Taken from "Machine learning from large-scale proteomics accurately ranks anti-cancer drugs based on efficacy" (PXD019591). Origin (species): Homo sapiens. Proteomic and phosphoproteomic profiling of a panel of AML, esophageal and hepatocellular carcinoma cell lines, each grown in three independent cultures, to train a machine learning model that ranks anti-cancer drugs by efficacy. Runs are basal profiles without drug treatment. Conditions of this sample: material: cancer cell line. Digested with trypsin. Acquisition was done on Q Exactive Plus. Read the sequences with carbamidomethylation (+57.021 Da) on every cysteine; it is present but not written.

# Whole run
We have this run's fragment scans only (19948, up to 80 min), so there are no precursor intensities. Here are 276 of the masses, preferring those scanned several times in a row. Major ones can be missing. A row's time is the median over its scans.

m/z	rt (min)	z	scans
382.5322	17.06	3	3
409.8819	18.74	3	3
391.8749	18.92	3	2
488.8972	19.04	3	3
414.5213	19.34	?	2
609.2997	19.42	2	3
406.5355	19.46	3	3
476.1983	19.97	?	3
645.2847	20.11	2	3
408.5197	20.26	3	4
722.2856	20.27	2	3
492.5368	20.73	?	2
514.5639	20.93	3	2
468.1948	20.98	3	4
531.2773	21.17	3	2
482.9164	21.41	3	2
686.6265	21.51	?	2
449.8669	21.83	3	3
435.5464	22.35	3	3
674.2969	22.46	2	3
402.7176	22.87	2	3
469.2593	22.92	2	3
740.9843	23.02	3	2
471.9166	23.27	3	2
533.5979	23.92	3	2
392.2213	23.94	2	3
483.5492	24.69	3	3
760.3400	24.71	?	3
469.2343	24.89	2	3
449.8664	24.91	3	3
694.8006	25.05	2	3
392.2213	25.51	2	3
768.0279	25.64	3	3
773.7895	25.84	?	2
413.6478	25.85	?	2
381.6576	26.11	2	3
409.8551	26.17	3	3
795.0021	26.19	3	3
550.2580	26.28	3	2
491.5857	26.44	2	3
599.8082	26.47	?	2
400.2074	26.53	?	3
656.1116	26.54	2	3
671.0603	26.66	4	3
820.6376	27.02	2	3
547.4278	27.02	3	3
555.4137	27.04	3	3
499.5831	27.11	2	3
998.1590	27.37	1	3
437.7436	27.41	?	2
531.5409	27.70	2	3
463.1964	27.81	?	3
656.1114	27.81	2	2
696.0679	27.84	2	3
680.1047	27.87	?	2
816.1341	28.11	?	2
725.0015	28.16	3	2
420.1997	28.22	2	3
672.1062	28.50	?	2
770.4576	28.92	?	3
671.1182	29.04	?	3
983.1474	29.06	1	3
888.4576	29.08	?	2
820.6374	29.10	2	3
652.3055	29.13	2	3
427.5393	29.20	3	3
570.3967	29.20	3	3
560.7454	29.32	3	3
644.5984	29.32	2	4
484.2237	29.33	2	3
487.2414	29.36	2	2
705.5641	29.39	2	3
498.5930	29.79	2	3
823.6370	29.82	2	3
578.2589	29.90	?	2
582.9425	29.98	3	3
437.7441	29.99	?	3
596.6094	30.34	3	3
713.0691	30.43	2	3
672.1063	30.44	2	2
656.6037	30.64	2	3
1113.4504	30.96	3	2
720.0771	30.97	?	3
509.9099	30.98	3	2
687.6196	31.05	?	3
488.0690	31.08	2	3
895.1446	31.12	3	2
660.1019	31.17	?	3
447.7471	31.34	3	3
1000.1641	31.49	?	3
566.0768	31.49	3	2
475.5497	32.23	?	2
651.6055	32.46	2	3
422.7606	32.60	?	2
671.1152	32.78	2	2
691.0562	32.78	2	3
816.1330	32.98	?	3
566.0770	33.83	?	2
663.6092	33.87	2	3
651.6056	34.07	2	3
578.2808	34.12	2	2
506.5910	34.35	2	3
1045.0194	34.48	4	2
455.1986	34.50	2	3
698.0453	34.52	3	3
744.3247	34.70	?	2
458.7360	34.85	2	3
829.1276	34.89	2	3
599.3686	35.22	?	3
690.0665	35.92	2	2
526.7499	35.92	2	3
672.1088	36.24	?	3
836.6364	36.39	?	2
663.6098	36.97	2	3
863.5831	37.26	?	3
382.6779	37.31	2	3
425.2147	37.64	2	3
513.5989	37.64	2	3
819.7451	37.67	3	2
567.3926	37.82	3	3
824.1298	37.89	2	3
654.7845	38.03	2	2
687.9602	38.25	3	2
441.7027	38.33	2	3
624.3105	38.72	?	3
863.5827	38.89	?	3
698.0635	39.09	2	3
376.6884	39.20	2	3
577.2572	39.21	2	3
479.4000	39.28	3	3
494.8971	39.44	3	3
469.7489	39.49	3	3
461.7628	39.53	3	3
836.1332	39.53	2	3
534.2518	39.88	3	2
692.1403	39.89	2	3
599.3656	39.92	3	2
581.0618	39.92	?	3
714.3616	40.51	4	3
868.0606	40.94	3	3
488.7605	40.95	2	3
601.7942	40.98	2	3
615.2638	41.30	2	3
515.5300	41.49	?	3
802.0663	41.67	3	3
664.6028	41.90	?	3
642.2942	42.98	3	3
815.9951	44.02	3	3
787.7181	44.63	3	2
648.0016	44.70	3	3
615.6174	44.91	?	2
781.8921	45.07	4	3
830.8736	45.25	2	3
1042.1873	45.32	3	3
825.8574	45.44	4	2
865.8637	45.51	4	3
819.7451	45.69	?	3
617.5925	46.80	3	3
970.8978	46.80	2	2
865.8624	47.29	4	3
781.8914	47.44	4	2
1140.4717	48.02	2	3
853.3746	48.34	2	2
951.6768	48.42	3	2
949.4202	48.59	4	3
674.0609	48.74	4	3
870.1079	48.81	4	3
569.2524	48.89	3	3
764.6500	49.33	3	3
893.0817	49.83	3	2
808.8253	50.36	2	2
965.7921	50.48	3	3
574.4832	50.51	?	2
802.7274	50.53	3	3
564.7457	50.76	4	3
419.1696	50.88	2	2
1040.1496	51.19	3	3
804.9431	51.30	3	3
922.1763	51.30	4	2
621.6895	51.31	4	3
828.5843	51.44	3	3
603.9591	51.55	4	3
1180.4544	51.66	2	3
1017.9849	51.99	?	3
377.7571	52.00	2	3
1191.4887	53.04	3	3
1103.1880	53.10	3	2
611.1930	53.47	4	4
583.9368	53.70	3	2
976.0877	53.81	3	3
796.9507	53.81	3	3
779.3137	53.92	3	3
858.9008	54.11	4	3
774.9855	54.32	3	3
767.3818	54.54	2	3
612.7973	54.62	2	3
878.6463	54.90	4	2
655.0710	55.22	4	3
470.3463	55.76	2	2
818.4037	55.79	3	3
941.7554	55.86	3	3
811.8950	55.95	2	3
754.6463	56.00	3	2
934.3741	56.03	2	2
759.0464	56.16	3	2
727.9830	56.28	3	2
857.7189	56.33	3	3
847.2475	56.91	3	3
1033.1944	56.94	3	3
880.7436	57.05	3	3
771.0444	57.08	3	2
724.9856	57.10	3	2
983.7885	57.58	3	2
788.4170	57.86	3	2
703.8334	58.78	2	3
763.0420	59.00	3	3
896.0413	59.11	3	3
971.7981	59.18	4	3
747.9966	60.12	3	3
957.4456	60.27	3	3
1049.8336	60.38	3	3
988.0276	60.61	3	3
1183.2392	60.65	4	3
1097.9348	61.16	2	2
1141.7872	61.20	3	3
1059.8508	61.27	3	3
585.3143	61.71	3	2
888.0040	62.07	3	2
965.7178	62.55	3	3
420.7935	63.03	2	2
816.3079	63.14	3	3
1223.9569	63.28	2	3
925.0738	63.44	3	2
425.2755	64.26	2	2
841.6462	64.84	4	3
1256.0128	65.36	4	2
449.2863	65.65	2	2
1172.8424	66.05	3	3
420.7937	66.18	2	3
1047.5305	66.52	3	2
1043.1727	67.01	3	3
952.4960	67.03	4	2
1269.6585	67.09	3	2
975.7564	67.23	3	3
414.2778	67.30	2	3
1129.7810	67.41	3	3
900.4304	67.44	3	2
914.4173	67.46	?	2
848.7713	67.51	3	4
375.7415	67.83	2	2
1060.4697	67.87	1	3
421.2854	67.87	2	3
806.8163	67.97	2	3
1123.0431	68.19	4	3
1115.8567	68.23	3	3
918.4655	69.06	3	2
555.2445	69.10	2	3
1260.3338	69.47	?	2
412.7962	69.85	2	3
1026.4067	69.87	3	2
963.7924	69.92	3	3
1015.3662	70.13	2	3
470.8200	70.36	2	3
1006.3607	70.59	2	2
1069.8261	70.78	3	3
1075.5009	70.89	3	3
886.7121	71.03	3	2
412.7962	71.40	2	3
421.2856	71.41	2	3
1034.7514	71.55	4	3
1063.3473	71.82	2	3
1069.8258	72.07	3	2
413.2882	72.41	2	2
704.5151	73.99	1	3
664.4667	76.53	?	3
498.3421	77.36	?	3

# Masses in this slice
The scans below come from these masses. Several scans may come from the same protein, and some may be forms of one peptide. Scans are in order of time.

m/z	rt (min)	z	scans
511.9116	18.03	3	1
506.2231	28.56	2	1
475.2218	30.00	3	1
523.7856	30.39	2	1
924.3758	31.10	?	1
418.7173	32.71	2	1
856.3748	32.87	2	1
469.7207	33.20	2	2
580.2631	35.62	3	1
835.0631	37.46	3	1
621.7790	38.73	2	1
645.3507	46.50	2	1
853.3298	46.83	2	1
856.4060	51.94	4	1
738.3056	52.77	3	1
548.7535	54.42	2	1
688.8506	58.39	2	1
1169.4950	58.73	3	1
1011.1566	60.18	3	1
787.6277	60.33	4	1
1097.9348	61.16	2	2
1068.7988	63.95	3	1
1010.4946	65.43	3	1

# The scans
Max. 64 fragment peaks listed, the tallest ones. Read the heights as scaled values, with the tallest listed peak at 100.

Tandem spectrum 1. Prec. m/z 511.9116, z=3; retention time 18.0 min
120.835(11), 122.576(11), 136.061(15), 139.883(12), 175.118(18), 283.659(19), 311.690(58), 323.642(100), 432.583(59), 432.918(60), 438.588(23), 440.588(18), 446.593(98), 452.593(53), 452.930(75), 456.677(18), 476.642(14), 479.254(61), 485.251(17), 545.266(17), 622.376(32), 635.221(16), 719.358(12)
Matched peaks: none
Peptide candidates: none found

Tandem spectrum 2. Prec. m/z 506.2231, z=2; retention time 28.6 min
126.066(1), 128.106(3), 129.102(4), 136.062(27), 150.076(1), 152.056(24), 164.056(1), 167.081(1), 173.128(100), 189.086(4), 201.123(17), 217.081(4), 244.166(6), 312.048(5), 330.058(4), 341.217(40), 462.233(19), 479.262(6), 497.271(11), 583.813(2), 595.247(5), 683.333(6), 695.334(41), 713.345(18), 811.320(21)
Matched peaks:
y2: 244.166
y3: 341.217
y5: 595.247
y7: 811.320
b2: 201.123
y1-H2O: 129.102
y5-H3PO4: 497.271
y7-H3PO4: 713.345
a2: 173.128
internal SE-CO: 189.086
internal SE: 217.081
Peptide candidates:
- SLSESS[Phospho]PPK | more likely than not, 65%
- SLSES[Phospho]SPPK | less likely, 35%
Protein: LIM domain and actin-binding protein 1 (LIMA1, Q9UHB6)

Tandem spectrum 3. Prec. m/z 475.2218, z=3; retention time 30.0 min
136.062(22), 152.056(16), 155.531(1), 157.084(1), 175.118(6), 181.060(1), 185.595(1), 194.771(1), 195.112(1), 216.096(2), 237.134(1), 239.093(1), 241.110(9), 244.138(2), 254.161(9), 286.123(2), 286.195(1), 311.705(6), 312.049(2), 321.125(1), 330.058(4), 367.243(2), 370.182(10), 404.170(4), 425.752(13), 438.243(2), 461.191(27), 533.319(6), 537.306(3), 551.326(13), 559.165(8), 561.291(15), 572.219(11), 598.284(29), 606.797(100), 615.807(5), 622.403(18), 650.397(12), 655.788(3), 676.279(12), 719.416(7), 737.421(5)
Matched peaks:
y1: 175.118
y4: 559.165
y11++: 655.788
b3: 367.243
b5: 551.326
b6: 650.397
b7: 737.421
y2-H3PO4: 244.138
y3-H3PO4: 404.170
y4-H3PO4: 461.191
y6-H3PO4: 676.279
y11-H3PO4++: 606.797
b5-H2O: 533.319
b7-H2O: 719.416
a6: 622.403
internal SQ: 216.096
internal PR: 254.161
internal PRPS: 438.243
Peptide candidates:
- IPRPSVSQGCS[Phospho]R | almost certain, 99%
Protein: CLIP-associating protein 2 (CLASP2, O75122)

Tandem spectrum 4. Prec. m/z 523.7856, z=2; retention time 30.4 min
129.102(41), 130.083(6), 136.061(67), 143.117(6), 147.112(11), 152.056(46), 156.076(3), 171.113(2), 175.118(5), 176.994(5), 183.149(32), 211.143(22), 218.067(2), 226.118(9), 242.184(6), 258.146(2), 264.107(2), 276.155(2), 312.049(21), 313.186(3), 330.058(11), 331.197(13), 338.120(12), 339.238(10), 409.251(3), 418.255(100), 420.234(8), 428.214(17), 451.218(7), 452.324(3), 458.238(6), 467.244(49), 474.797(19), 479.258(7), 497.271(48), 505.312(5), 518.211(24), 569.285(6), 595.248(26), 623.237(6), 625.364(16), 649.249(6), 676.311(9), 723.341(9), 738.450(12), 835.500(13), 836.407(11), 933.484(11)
Matched peaks:
y1: 147.112
y3: 331.197
y5: 595.248
y6: 723.341
y8: 933.484
y8++: 467.244
b2: 211.143
b4: 452.324
y1-H2O: 129.102
y3-H2O: 313.186
y5-H3PO4: 497.271
y6-H3PO4: 625.364
y7-H3PO4: 738.450
y8-H3PO4: 835.500
y8-H3PO4++: 418.255
y8-H2O++: 458.238
a2: 183.149
parent-H3PO4++: 474.797
internal LK: 242.184
internal PLK: 339.238
Peptide candidates:
- IPLKPS[Phospho]PSK | highly likely, 95%
Protein: Phosphatidylinositol 4-phosphate 5-kinase type-1 alpha (PIP5K1A, Q99755) (or a close relative)

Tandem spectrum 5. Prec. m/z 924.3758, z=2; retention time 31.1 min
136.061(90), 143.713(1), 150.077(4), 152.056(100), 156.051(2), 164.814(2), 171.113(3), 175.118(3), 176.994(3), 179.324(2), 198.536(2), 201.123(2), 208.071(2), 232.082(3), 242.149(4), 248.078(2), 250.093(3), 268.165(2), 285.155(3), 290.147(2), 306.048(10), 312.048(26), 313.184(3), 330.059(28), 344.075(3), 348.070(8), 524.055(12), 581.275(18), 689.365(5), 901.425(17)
Matched peaks:
y1: 175.118
y2: 290.147
y5: 581.275
b2: 171.113
b3: 242.149
b4: 313.184
y9-H3PO4: 901.425
Peptide candidates:
- VAAAAGSGPS[Phospho]PPGS[Phospho]PGHDR | more likely than not, 65%
- VAAAAGS[Phospho]GPSPPGS[Phospho]PGHDR | less likely, 20%
Protein: Phosphatidylinositol 4-kinase type 2-alpha (PI4K2A, Q9BTU6)

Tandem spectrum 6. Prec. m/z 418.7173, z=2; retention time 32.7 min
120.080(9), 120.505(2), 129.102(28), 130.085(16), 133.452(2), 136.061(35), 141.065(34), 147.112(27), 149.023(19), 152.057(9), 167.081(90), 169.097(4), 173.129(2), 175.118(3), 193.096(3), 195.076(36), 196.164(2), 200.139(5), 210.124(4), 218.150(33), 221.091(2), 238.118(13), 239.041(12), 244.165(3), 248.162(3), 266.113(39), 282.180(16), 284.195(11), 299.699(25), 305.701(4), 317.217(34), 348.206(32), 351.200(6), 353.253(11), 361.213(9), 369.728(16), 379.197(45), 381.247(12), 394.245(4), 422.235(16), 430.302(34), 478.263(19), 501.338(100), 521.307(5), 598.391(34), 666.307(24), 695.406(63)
Matched peaks:
y1: 147.112
y2: 218.150
y3: 317.217
y4: 430.302
y5: 501.338
y6: 598.391
y6++: 299.699
b2: 239.041
y1-H2O: 129.102
y1-NH3: 130.085
y2-H2O: 200.139
b2-H3PO4: 141.065
b3-H3PO4: 238.118
b5-H3PO4: 422.235
b6-H3PO4: 521.307
parent-H3PO4++: 369.728
internal PA: 169.097
internal PAL: 282.180
internal ALV: 284.195
internal PALV: 381.247
Peptide candidates:
- AS[Phospho]PALVAK | almost certain, 99%
Protein: Signal transducing adapter molecule 1 (STAM, Q92783)

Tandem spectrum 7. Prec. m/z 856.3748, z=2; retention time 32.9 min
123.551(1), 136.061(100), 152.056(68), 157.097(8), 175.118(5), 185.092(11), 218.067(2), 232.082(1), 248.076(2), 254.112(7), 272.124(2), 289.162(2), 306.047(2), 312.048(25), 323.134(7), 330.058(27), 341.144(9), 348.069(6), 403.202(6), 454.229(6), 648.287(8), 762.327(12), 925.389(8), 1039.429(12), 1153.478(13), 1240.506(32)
Matched peaks:
y1: 175.118
y2: 289.162
y3: 403.202
y5: 648.287
y6: 762.327
y7: 925.389
y8: 1039.429
y9: 1153.478
y10: 1240.506
b2: 185.092
b3: 272.124
b3-H2O: 254.112
b4-H2O: 341.144
b5-H2O: 454.229
a2: 157.097
Peptide candidates:
- SPSSLSNNYNNMNNR | almost certain, 99%
Protein: Ubiquitin carboxyl-terminal hydrolase 15 (USP15, Q9Y4E8)

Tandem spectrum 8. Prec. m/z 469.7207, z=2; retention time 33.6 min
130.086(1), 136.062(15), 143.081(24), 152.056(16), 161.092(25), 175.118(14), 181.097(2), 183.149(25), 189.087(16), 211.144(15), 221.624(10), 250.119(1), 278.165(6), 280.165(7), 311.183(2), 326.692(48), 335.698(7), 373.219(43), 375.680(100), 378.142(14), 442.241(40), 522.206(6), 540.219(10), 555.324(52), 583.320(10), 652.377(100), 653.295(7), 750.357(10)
Matched peaks:
y1: 175.118
y3: 373.219
y4: 540.219
y5: 653.295
y6: 750.357
y6++: 375.680
b2: 189.087
y4-H3PO4: 442.241
y4-H2O: 522.206
y4-H3PO4++: 221.624
y5-H3PO4: 555.324
y5-H3PO4++: 278.165
y6-H3PO4: 652.377
y6-H3PO4++: 326.692
a2: 161.092
internal PL-CO: 183.149
internal PL: 211.144
internal PLS[Phospho]: 378.142
Peptide candidates:
- STPLS[Phospho]PTR | almost certain, 99%
Protein: Prelamin-A/C (LMNA, P02545)

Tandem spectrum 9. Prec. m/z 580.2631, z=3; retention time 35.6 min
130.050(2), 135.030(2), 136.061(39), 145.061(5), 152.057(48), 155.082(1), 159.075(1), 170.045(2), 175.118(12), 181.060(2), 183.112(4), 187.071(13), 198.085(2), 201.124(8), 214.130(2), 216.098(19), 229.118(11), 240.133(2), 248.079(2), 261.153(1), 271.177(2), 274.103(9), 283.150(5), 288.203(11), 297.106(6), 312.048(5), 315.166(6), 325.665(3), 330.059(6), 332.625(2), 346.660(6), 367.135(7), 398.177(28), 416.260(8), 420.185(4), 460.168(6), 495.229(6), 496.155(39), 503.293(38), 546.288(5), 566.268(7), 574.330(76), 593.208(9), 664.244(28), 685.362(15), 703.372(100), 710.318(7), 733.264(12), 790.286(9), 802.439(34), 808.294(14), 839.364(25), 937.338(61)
Matched peaks:
y1: 175.118
y2: 288.203
y3: 416.260
y4: 503.293
y5: 574.330
y6: 703.372
y7: 802.439
b2: 214.130
b4: 496.155
b5: 593.208
b5++: 297.106
b6: 664.244
b6++: 332.625
b8: 808.294
b9: 937.338
y2-NH3: 271.177
y6-H2O: 685.362
b3-H3PO4: 283.150
b4-H3PO4: 398.177
b5-H3PO4: 495.229
b6-H3PO4: 566.268
b7-H2O: 733.264
b7-H2O++: 367.135
b8-H3PO4: 710.318
b8-H2O: 790.286
b9-H3PO4: 839.364
b9-H3PO4++: 420.185
b9-H2O++: 460.168
internal SG: 145.061
internal AS: 159.075
internal GE: 187.071
internal SQ-H2O: 198.085
internal EV-CO: 201.124
internal SQ: 216.098
internal EV: 229.118
internal SGE: 274.103
Peptide candidates:
- RGS[Phospho]DPASGEVEASQLR | almost certain, 99%
Protein: Transmembrane protein 40 (TMEM40, Q8WWA1)

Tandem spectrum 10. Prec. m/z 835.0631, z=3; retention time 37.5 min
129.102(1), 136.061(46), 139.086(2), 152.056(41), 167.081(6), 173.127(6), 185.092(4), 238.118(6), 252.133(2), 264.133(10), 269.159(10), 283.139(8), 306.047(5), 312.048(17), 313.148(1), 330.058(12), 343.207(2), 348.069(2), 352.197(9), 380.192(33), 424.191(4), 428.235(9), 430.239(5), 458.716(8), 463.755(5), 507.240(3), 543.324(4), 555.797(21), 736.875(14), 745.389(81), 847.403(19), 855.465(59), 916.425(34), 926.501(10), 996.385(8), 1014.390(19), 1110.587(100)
Matched peaks:
y3: 343.207
y4: 430.239
y5: 543.324
y8: 855.465
y8++: 428.235
y9: 926.501
y9++: 463.755
y11: 1110.587
y11++: 555.797
y15++: 745.389
y15-NH3++: 736.875
b2-H3PO4: 167.081
b3-H3PO4: 264.133
b9-H3PO4: 916.425
b9-H2O: 996.385
b9-H3PO4++: 458.716
b10-H3PO4++: 507.240
internal PS: 185.092
internal PPG: 252.133
internal GQP: 283.139
internal QPS: 313.148
internal GQPP: 380.192
internal QHTG: 424.191
Peptide candidates:
- S[Phospho]PPTQHTGQPPGQPSAPSQLSAPR | more likely than not, 70%
- SPPTQHT[Phospho]GQPPGQPSAPSQLSAPR | less likely, 10%
- SPPT[Phospho]QHTGQPPGQPSAPSQLSAPR | less likely, 10%
Protein: Rho GTPase-activating protein 17 (ARHGAP17, Q68EM7)

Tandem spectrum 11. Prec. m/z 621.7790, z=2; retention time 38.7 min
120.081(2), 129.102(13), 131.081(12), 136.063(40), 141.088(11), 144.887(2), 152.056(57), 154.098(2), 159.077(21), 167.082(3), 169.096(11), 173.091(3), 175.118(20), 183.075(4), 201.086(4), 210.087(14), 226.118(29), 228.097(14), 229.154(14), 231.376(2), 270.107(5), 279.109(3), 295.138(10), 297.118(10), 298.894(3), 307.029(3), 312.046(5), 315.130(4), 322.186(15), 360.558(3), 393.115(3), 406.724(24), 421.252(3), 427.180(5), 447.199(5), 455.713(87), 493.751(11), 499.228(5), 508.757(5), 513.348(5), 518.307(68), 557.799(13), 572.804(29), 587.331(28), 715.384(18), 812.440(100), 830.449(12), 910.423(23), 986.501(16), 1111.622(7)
Matched peaks:
y1: 175.118
y2: 322.186
y3: 421.252
y4: 518.307
y7: 910.423
y7++: 455.713
y8++: 499.228
b2: 159.077
y5-H3PO4: 587.331
y6-H3PO4: 715.384
y7-H3PO4: 812.440
y7-H3PO4++: 406.724
y7-NH3++: 447.199
y9-H3PO4: 986.501
y9-H3PO4++: 493.751
b3-H2O: 228.097
b4-H2O: 315.130
a2: 131.081
internal PQ: 226.118
internal PQS[Phospho]: 393.115
imm F: 120.081
Peptide candidates:
- GTSSPQS[Phospho]PVFR | almost certain, 99%
Protein: Actin filament-associated protein 1 (AFAP1, Q8N556)

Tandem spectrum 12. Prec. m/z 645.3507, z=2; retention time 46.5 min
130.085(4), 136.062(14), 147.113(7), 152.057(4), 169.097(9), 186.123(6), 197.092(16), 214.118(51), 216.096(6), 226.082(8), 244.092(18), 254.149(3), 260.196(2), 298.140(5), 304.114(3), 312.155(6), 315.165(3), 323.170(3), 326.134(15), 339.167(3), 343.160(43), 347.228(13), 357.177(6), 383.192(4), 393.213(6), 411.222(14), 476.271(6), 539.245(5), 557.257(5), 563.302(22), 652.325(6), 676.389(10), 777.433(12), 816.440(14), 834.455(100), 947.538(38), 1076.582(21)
Matched peaks:
y1: 147.113
y2: 260.196
y3: 347.228
y4: 476.271
b2: 244.092
b3: 357.177
y1-NH3: 130.085
b2-H2O: 226.082
b3-H2O: 339.167
a2: 216.096
Peptide candidates:
- QDLSKEIESLK | almost certain, 99%
Protein: Golgin subfamily B member 1 (GOLGB1, Q14789)

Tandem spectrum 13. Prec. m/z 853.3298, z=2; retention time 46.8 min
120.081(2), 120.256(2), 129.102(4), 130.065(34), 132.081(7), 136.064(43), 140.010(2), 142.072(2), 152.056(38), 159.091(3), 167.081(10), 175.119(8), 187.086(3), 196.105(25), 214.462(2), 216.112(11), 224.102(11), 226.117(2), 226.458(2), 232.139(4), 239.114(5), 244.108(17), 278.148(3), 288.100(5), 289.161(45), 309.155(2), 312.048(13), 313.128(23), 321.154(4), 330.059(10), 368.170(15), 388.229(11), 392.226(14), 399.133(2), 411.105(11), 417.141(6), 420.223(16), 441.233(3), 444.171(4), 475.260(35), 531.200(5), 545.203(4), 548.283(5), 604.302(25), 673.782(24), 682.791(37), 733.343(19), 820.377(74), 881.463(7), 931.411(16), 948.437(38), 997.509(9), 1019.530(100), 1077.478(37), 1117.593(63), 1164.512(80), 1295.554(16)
Matched peaks:
y1: 175.119
y2: 232.139
y3: 289.161
y4: 388.229
y5: 475.260
y6: 604.302
y7: 733.343
y8: 820.377
y9: 948.437
y10: 1077.478
y11: 1164.512
y12: 1295.554
b2: 244.108
b3: 411.105
y9-NH3: 931.411
y13-H3PO4++: 682.791
b3-H3PO4: 313.128
b4-H3PO4: 444.171
b5-H3PO4: 531.200
a2: 216.112
imm W: 159.091
Peptide candidates:
- GWS[Phospho]MSEQSEESVGGR | almost certain, 99%
Protein: LIM domain and actin-binding protein 1 (LIMA1, Q9UHB6)

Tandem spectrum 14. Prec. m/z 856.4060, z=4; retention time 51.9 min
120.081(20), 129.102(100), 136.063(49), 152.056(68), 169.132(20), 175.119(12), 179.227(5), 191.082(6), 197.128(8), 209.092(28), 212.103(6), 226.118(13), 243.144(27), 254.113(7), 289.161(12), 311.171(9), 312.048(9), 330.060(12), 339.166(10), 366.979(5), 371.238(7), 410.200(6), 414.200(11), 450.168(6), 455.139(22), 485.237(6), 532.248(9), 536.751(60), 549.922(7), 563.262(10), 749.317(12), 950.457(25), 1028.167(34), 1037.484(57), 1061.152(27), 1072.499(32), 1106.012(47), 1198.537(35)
Matched peaks:
y1: 175.119
y2: 289.161
y4: 532.248
y9: 1072.499
y9++: 536.751
b2: 243.144
y11-H3PO4: 1198.537
y17-H3PO4++: 950.457
y19-H3PO4++: 1037.484
y20-H3PO4++: 1106.012
b2-NH3: 226.118
internal PV-CO: 169.132
internal PV: 197.128
internal NP: 212.103
internal NPV: 311.171
imm F: 120.081
Peptide candidates:
- KNPVTSSTSVLHSSPLNVFMGS[Phospho]PGKEENENR | highly likely, 90%
Protein: Protein NEDD1 (NEDD1, Q8NHV4)

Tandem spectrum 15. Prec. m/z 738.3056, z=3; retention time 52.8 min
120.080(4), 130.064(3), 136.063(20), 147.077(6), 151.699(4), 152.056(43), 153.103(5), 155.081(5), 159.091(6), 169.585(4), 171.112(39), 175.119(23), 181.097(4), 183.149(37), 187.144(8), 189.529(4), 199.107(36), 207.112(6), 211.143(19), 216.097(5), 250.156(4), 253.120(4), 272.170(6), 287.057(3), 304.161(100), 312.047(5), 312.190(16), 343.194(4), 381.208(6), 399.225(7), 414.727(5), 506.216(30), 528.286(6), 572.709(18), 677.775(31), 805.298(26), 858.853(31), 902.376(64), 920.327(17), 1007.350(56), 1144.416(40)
Matched peaks:
y1: 175.119
y2: 304.161
y4: 506.216
b2: 199.107
b3: 312.190
b4: 399.225
y7-H3PO4: 805.298
y8-H3PO4: 920.327
y9-H3PO4: 1007.350
y10-H3PO4: 1144.416
y10-H3PO4++: 572.709
y12-H3PO4++: 677.775
y15-H3PO4++: 858.853
y16-H3PO4++: 902.376
b2-H2O: 181.097
b4-H2O: 381.208
b5-H2O: 528.286
a2: 171.112
internal PL-CO: 183.149
internal PL: 211.143
internal TN: 216.097
imm F: 120.080
Peptide candidates:
- TPLSFTNPLHSDDS[Phospho]DSDER | highly likely, 90%
Protein: Tyrosine-protein phosphatase non-receptor type 12 (PTPN12, Q05209)

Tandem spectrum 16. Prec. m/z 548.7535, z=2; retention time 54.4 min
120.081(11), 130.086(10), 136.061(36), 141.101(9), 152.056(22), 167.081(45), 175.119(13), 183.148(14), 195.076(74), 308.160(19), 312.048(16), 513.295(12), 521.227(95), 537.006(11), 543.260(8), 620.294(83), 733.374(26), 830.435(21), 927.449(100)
Matched peaks:
y1: 175.119
y3: 521.227
y4: 620.294
y5: 733.374
y6: 830.435
Peptide candidates:
- VS[Phospho]PLVWCR | almost certain, 99%
Protein: SLAIN motif-containing protein 2 (SLAIN2, Q9P270)

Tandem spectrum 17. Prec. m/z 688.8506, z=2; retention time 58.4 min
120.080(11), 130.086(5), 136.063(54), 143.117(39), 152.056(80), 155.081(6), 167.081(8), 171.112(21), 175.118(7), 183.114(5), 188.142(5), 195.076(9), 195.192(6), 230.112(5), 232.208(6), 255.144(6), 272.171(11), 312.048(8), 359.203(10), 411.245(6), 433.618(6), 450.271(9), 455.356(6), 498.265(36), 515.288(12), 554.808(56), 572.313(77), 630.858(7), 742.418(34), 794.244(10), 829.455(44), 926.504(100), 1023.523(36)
Matched peaks:
y1: 175.118
y2: 272.171
y3: 359.203
y5: 515.288
y6: 572.313
y8: 742.418
y9: 829.455
y10: 926.504
b2: 171.112
y2-NH3: 255.144
y5-NH3: 498.265
y12-H3PO4++: 554.808
b5-H3PO4: 450.271
a2: 143.117
Peptide candidates:
- GLLS[Phospho]PSGIGGVSPR | almost certain, 99%
Protein: Protein Smaug homolog 2 (SAMD4B, Q5PRF9)

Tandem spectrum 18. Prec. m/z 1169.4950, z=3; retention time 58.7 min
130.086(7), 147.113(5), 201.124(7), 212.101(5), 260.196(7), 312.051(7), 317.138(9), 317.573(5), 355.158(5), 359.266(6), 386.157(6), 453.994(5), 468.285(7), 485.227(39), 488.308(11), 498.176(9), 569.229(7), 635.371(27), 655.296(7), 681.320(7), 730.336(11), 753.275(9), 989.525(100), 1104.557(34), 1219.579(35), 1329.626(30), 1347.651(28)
Matched peaks:
y1: 147.113
y2: 260.196
y3: 359.266
y4: 488.308
y5: 635.371
y8: 989.525
y9: 1104.557
y10: 1219.579
y11: 1347.651
b2: 317.138
y1-NH3: 130.086
y11-H2O: 1329.626
b3-H3PO4: 386.157
b4-H3PO4: 485.227
b6-H3PO4: 753.275
internal VT: 201.124
internal PEQ: 355.158
internal PEQFEV: 730.336
Peptide candidates:
- RCS[Phospho]VTS[Phospho]MESTVSSGTQTTVQDDPEQFEVIK | less likely, 20%
- RCS[Phospho]VT[Phospho]SMESTVSSGTQTTVQDDPEQFEVIK | less likely, 10%
- RCS[Phospho]VTSMESTVS[Phospho]SGTQTTVQDDPEQFEVIK | less likely, 10%
- RCS[Phospho]VTSMESTVSS[Phospho]GTQTTVQDDPEQFEVIK | less likely, 10%
Protein: Brefeldin A-inhibited guanine nucleotide-exchange protein 2 (ARFGEF2, Q9Y6D5), if the peptide is right

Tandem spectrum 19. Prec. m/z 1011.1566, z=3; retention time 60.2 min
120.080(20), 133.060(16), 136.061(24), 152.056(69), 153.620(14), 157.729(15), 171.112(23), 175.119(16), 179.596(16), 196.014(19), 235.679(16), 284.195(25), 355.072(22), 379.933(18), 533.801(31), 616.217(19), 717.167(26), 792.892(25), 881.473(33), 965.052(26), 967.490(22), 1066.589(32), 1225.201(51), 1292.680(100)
Matched peaks:
y1: 175.119
y11: 1066.589
y11++: 533.801
y13: 1292.680
b2: 171.112
b3: 284.195
y17-H3PO4++: 881.473
y19-H3PO4++: 967.490
Peptide candidates:
- GLLASDLNTDGDMRVT[Phospho]PEPGAGPTQGLLR | highly likely, 90%
Protein: Transcriptional repressor p66-alpha (GATAD2A, Q86YP4)

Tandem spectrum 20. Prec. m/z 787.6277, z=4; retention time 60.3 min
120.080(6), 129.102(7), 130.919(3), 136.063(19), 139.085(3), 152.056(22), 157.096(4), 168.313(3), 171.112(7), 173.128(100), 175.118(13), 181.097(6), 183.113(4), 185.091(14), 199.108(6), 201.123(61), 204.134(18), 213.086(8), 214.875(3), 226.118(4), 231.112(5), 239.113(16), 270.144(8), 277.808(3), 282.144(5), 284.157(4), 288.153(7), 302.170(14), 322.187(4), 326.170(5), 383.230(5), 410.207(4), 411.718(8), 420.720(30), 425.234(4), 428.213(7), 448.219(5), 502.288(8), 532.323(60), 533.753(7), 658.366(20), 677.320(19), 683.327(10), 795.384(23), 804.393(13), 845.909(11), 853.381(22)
Matched peaks:
y1: 175.118
y2: 322.187
y4: 532.323
y14++: 853.381
b2: 201.123
b3: 288.153
b5: 502.288
y14-H3PO4++: 804.393
b2-H2O: 183.113
b3-H2O: 270.144
b4-H2O: 383.230
a2: 173.128
internal PS-CO: 157.096
internal TP-CO: 171.112
internal TP-H2O: 181.097
internal PS: 185.091
internal TP: 199.108
internal PD: 213.086
internal PSP: 282.144
internal SLT: 302.170
internal PDL: 326.170
internal PTTQ: 428.213
internal PDLVDH: 677.320
imm F: 120.080
Peptide candidates:
- TVSLTPSPTTQVETPDLVDHDNTS[Phospho]PLFR | more likely than not, 75%
- TVSLTPSPTTQVETPDLVDHDNT[Phospho]SPLFR | less likely, 10%
Protein: Tyrosine-protein phosphatase non-receptor type 12 (PTPN12, Q05209)

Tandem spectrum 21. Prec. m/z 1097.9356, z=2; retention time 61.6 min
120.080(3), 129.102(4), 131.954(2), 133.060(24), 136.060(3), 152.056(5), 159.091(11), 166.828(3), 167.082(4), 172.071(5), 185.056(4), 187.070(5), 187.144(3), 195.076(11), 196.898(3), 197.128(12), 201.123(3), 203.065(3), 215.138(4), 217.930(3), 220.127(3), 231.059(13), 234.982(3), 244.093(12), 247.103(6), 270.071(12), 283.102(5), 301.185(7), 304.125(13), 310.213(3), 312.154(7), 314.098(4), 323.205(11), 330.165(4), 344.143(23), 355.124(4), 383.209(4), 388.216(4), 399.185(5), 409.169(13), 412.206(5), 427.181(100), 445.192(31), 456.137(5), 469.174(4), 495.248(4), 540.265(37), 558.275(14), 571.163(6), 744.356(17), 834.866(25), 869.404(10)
Matched peaks:
y1: 133.060
y2: 247.103
y3: 304.125
b2: 231.059
b3: 344.143
b4: 445.192
b5: 558.275
b6: 744.356
b4-H2O: 427.181
b5-H2O: 540.265
a2: 203.065
internal GN: 172.071
internal GE: 187.070
internal LT-CO: 187.144
internal LT-H2O: 197.128
internal LT: 215.138
internal DQ: 244.093
internal N[Deamidated]LT-H2O: 312.154
internal N[Deamidated]LT: 330.165
imm W: 159.091
Peptide candidates:
- DN[Deamidated]LTLWTSDQQDDDGGEGNN | highly likely, 85%
Protein: 14-3-3 protein gamma (YWHAG, P61981)

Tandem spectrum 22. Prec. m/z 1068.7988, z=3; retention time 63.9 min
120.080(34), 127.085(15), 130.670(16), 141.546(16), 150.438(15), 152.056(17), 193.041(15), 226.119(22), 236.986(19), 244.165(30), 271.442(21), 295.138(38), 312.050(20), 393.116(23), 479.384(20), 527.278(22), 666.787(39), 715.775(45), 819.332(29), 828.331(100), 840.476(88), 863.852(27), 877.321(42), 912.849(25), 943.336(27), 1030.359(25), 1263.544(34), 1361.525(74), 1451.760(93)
Matched peaks:
y2: 244.165
y9: 943.336
y10: 1030.359
y13: 1361.525
y16++: 877.321
y17++: 912.849
b8: 840.476
b14: 1451.760
y13-H3PO4: 1263.544
y14-H3PO4++: 715.775
y16-H3PO4++: 828.331
y17-H3PO4++: 863.852
internal PQ: 226.119
internal PQS[Phospho]: 393.116
imm F: 120.080
Peptide candidates:
- KPSLVSDLPWEGAAPQS[Phospho]PSFSGSEDSGS[Phospho]PK | more likely than not, 65%
- KPSLVSDLPWEGAAPQS[Phospho]PSFSGSEDS[Phospho]GSPK | less likely, 15%
- KPSLVSDLPWEGAAPQS[Phospho]PSFSGS[Phospho]EDSGSPK | less likely, 5%
Protein: Beta-2-syntrophin (SNTB2, Q13425)

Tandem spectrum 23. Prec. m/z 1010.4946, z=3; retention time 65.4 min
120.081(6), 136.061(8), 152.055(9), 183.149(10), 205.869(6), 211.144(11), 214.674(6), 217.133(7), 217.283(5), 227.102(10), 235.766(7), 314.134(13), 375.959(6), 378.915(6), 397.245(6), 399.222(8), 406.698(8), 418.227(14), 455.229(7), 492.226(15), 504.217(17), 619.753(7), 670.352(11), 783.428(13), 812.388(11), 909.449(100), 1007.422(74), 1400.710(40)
Matched peaks:
y4: 418.227
y9: 1007.422
y9++: 504.217
b6: 670.352
b7: 783.428
b13: 1400.710
y8-H3PO4: 812.388
y8-H3PO4++: 406.698
y9-H3PO4: 909.449
y9-H3PO4++: 455.229
internal PI-CO: 183.149
internal PI: 211.144
internal PE: 227.102
internal PES: 314.134
internal SPIV: 397.245
Peptide candidates:
- REAEALLQSMGLTPESPIVPPPMS[Phospho]PSSK | about even, 60%
Protein: Isoform 2B of Cytoplasmic dynein 1 intermediate chain 2 (DYNC1I2, Q13409-2), if the peptide is right

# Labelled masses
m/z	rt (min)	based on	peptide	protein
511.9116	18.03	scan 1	unassigned	-
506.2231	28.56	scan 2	SLSESS[Phospho]PPK (site uncertain)	LIMA1
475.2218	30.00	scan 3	IPRPSVSQGCS[Phospho]R	CLASP2
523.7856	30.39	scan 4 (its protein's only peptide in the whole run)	IPLKPS[Phospho]PSK	PIP5K1A (or a close relative) (rests on one peptide)
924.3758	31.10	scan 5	VAAAAGSGPS[Phospho]PPGS[Phospho]PGHDR (site uncertain)	PI4K2A
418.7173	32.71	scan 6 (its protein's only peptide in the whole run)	AS[Phospho]PALVAK	STAM (rests on one peptide)
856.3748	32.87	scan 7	SPSSLSNNYNNMNNR	USP15
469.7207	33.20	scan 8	STPLS[Phospho]PTR	LMNA
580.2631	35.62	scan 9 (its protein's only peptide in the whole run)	RGS[Phospho]DPASGEVEASQLR	TMEM40 (rests on one peptide)
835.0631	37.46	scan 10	S[Phospho]PPTQHTGQPPGQPSAPSQLSAPR (site uncertain)	ARHGAP17
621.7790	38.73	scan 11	GTSSPQS[Phospho]PVFR	AFAP1
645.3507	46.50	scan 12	QDLSKEIESLK	GOLGB1
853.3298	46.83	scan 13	GWS[Phospho]MSEQSEESVGGR	LIMA1
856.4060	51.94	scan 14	KNPVTSSTSVLHSSPLNVFMGS[Phospho]PGKEENENR	NEDD1
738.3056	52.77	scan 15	TPLSFTNPLHSDDS[Phospho]DSDER	PTPN12
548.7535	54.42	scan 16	VS[Phospho]PLVWCR	SLAIN2
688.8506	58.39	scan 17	GLLS[Phospho]PSGIGGVSPR	SAMD4B
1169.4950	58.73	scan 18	RCS[Phospho]VTS[Phospho]MESTVSSGTQTTVQDDPEQFEVIK (only a guess)	ARFGEF2, if the peptide is right
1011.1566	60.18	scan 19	GLLASDLNTDGDMRVT[Phospho]PEPGAGPTQGLLR	GATAD2A
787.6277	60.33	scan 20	TVSLTPSPTTQVETPDLVDHDNTS[Phospho]PLFR (site uncertain)	PTPN12
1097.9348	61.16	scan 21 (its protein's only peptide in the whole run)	DN[Deamidated]LTLWTSDQQDDDGGEGNN	YWHAG (rests on one peptide)
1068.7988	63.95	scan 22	KPSLVSDLPWEGAAPQS[Phospho]PSFSGSEDSGS[Phospho]PK (site uncertain)	SNTB2
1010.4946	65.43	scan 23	REAEALLQSMGLTPESPIVPPPMS[Phospho]PSSK (uncertain)	DYNC1I2, if the peptide is right

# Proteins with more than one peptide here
- Scans 2 and 13: 2 peptides of LIM domain and actin-binding protein 1 (LIMA1, Q9UHB6). These scans cover residues 369-377 and 615-629 of its 759 residues.
- Scans 15 and 20: 2 peptides of Tyrosine-protein phosphatase non-receptor type 12 (PTPN12, Q05209). These scans cover residues 565-611 of its 780 residues.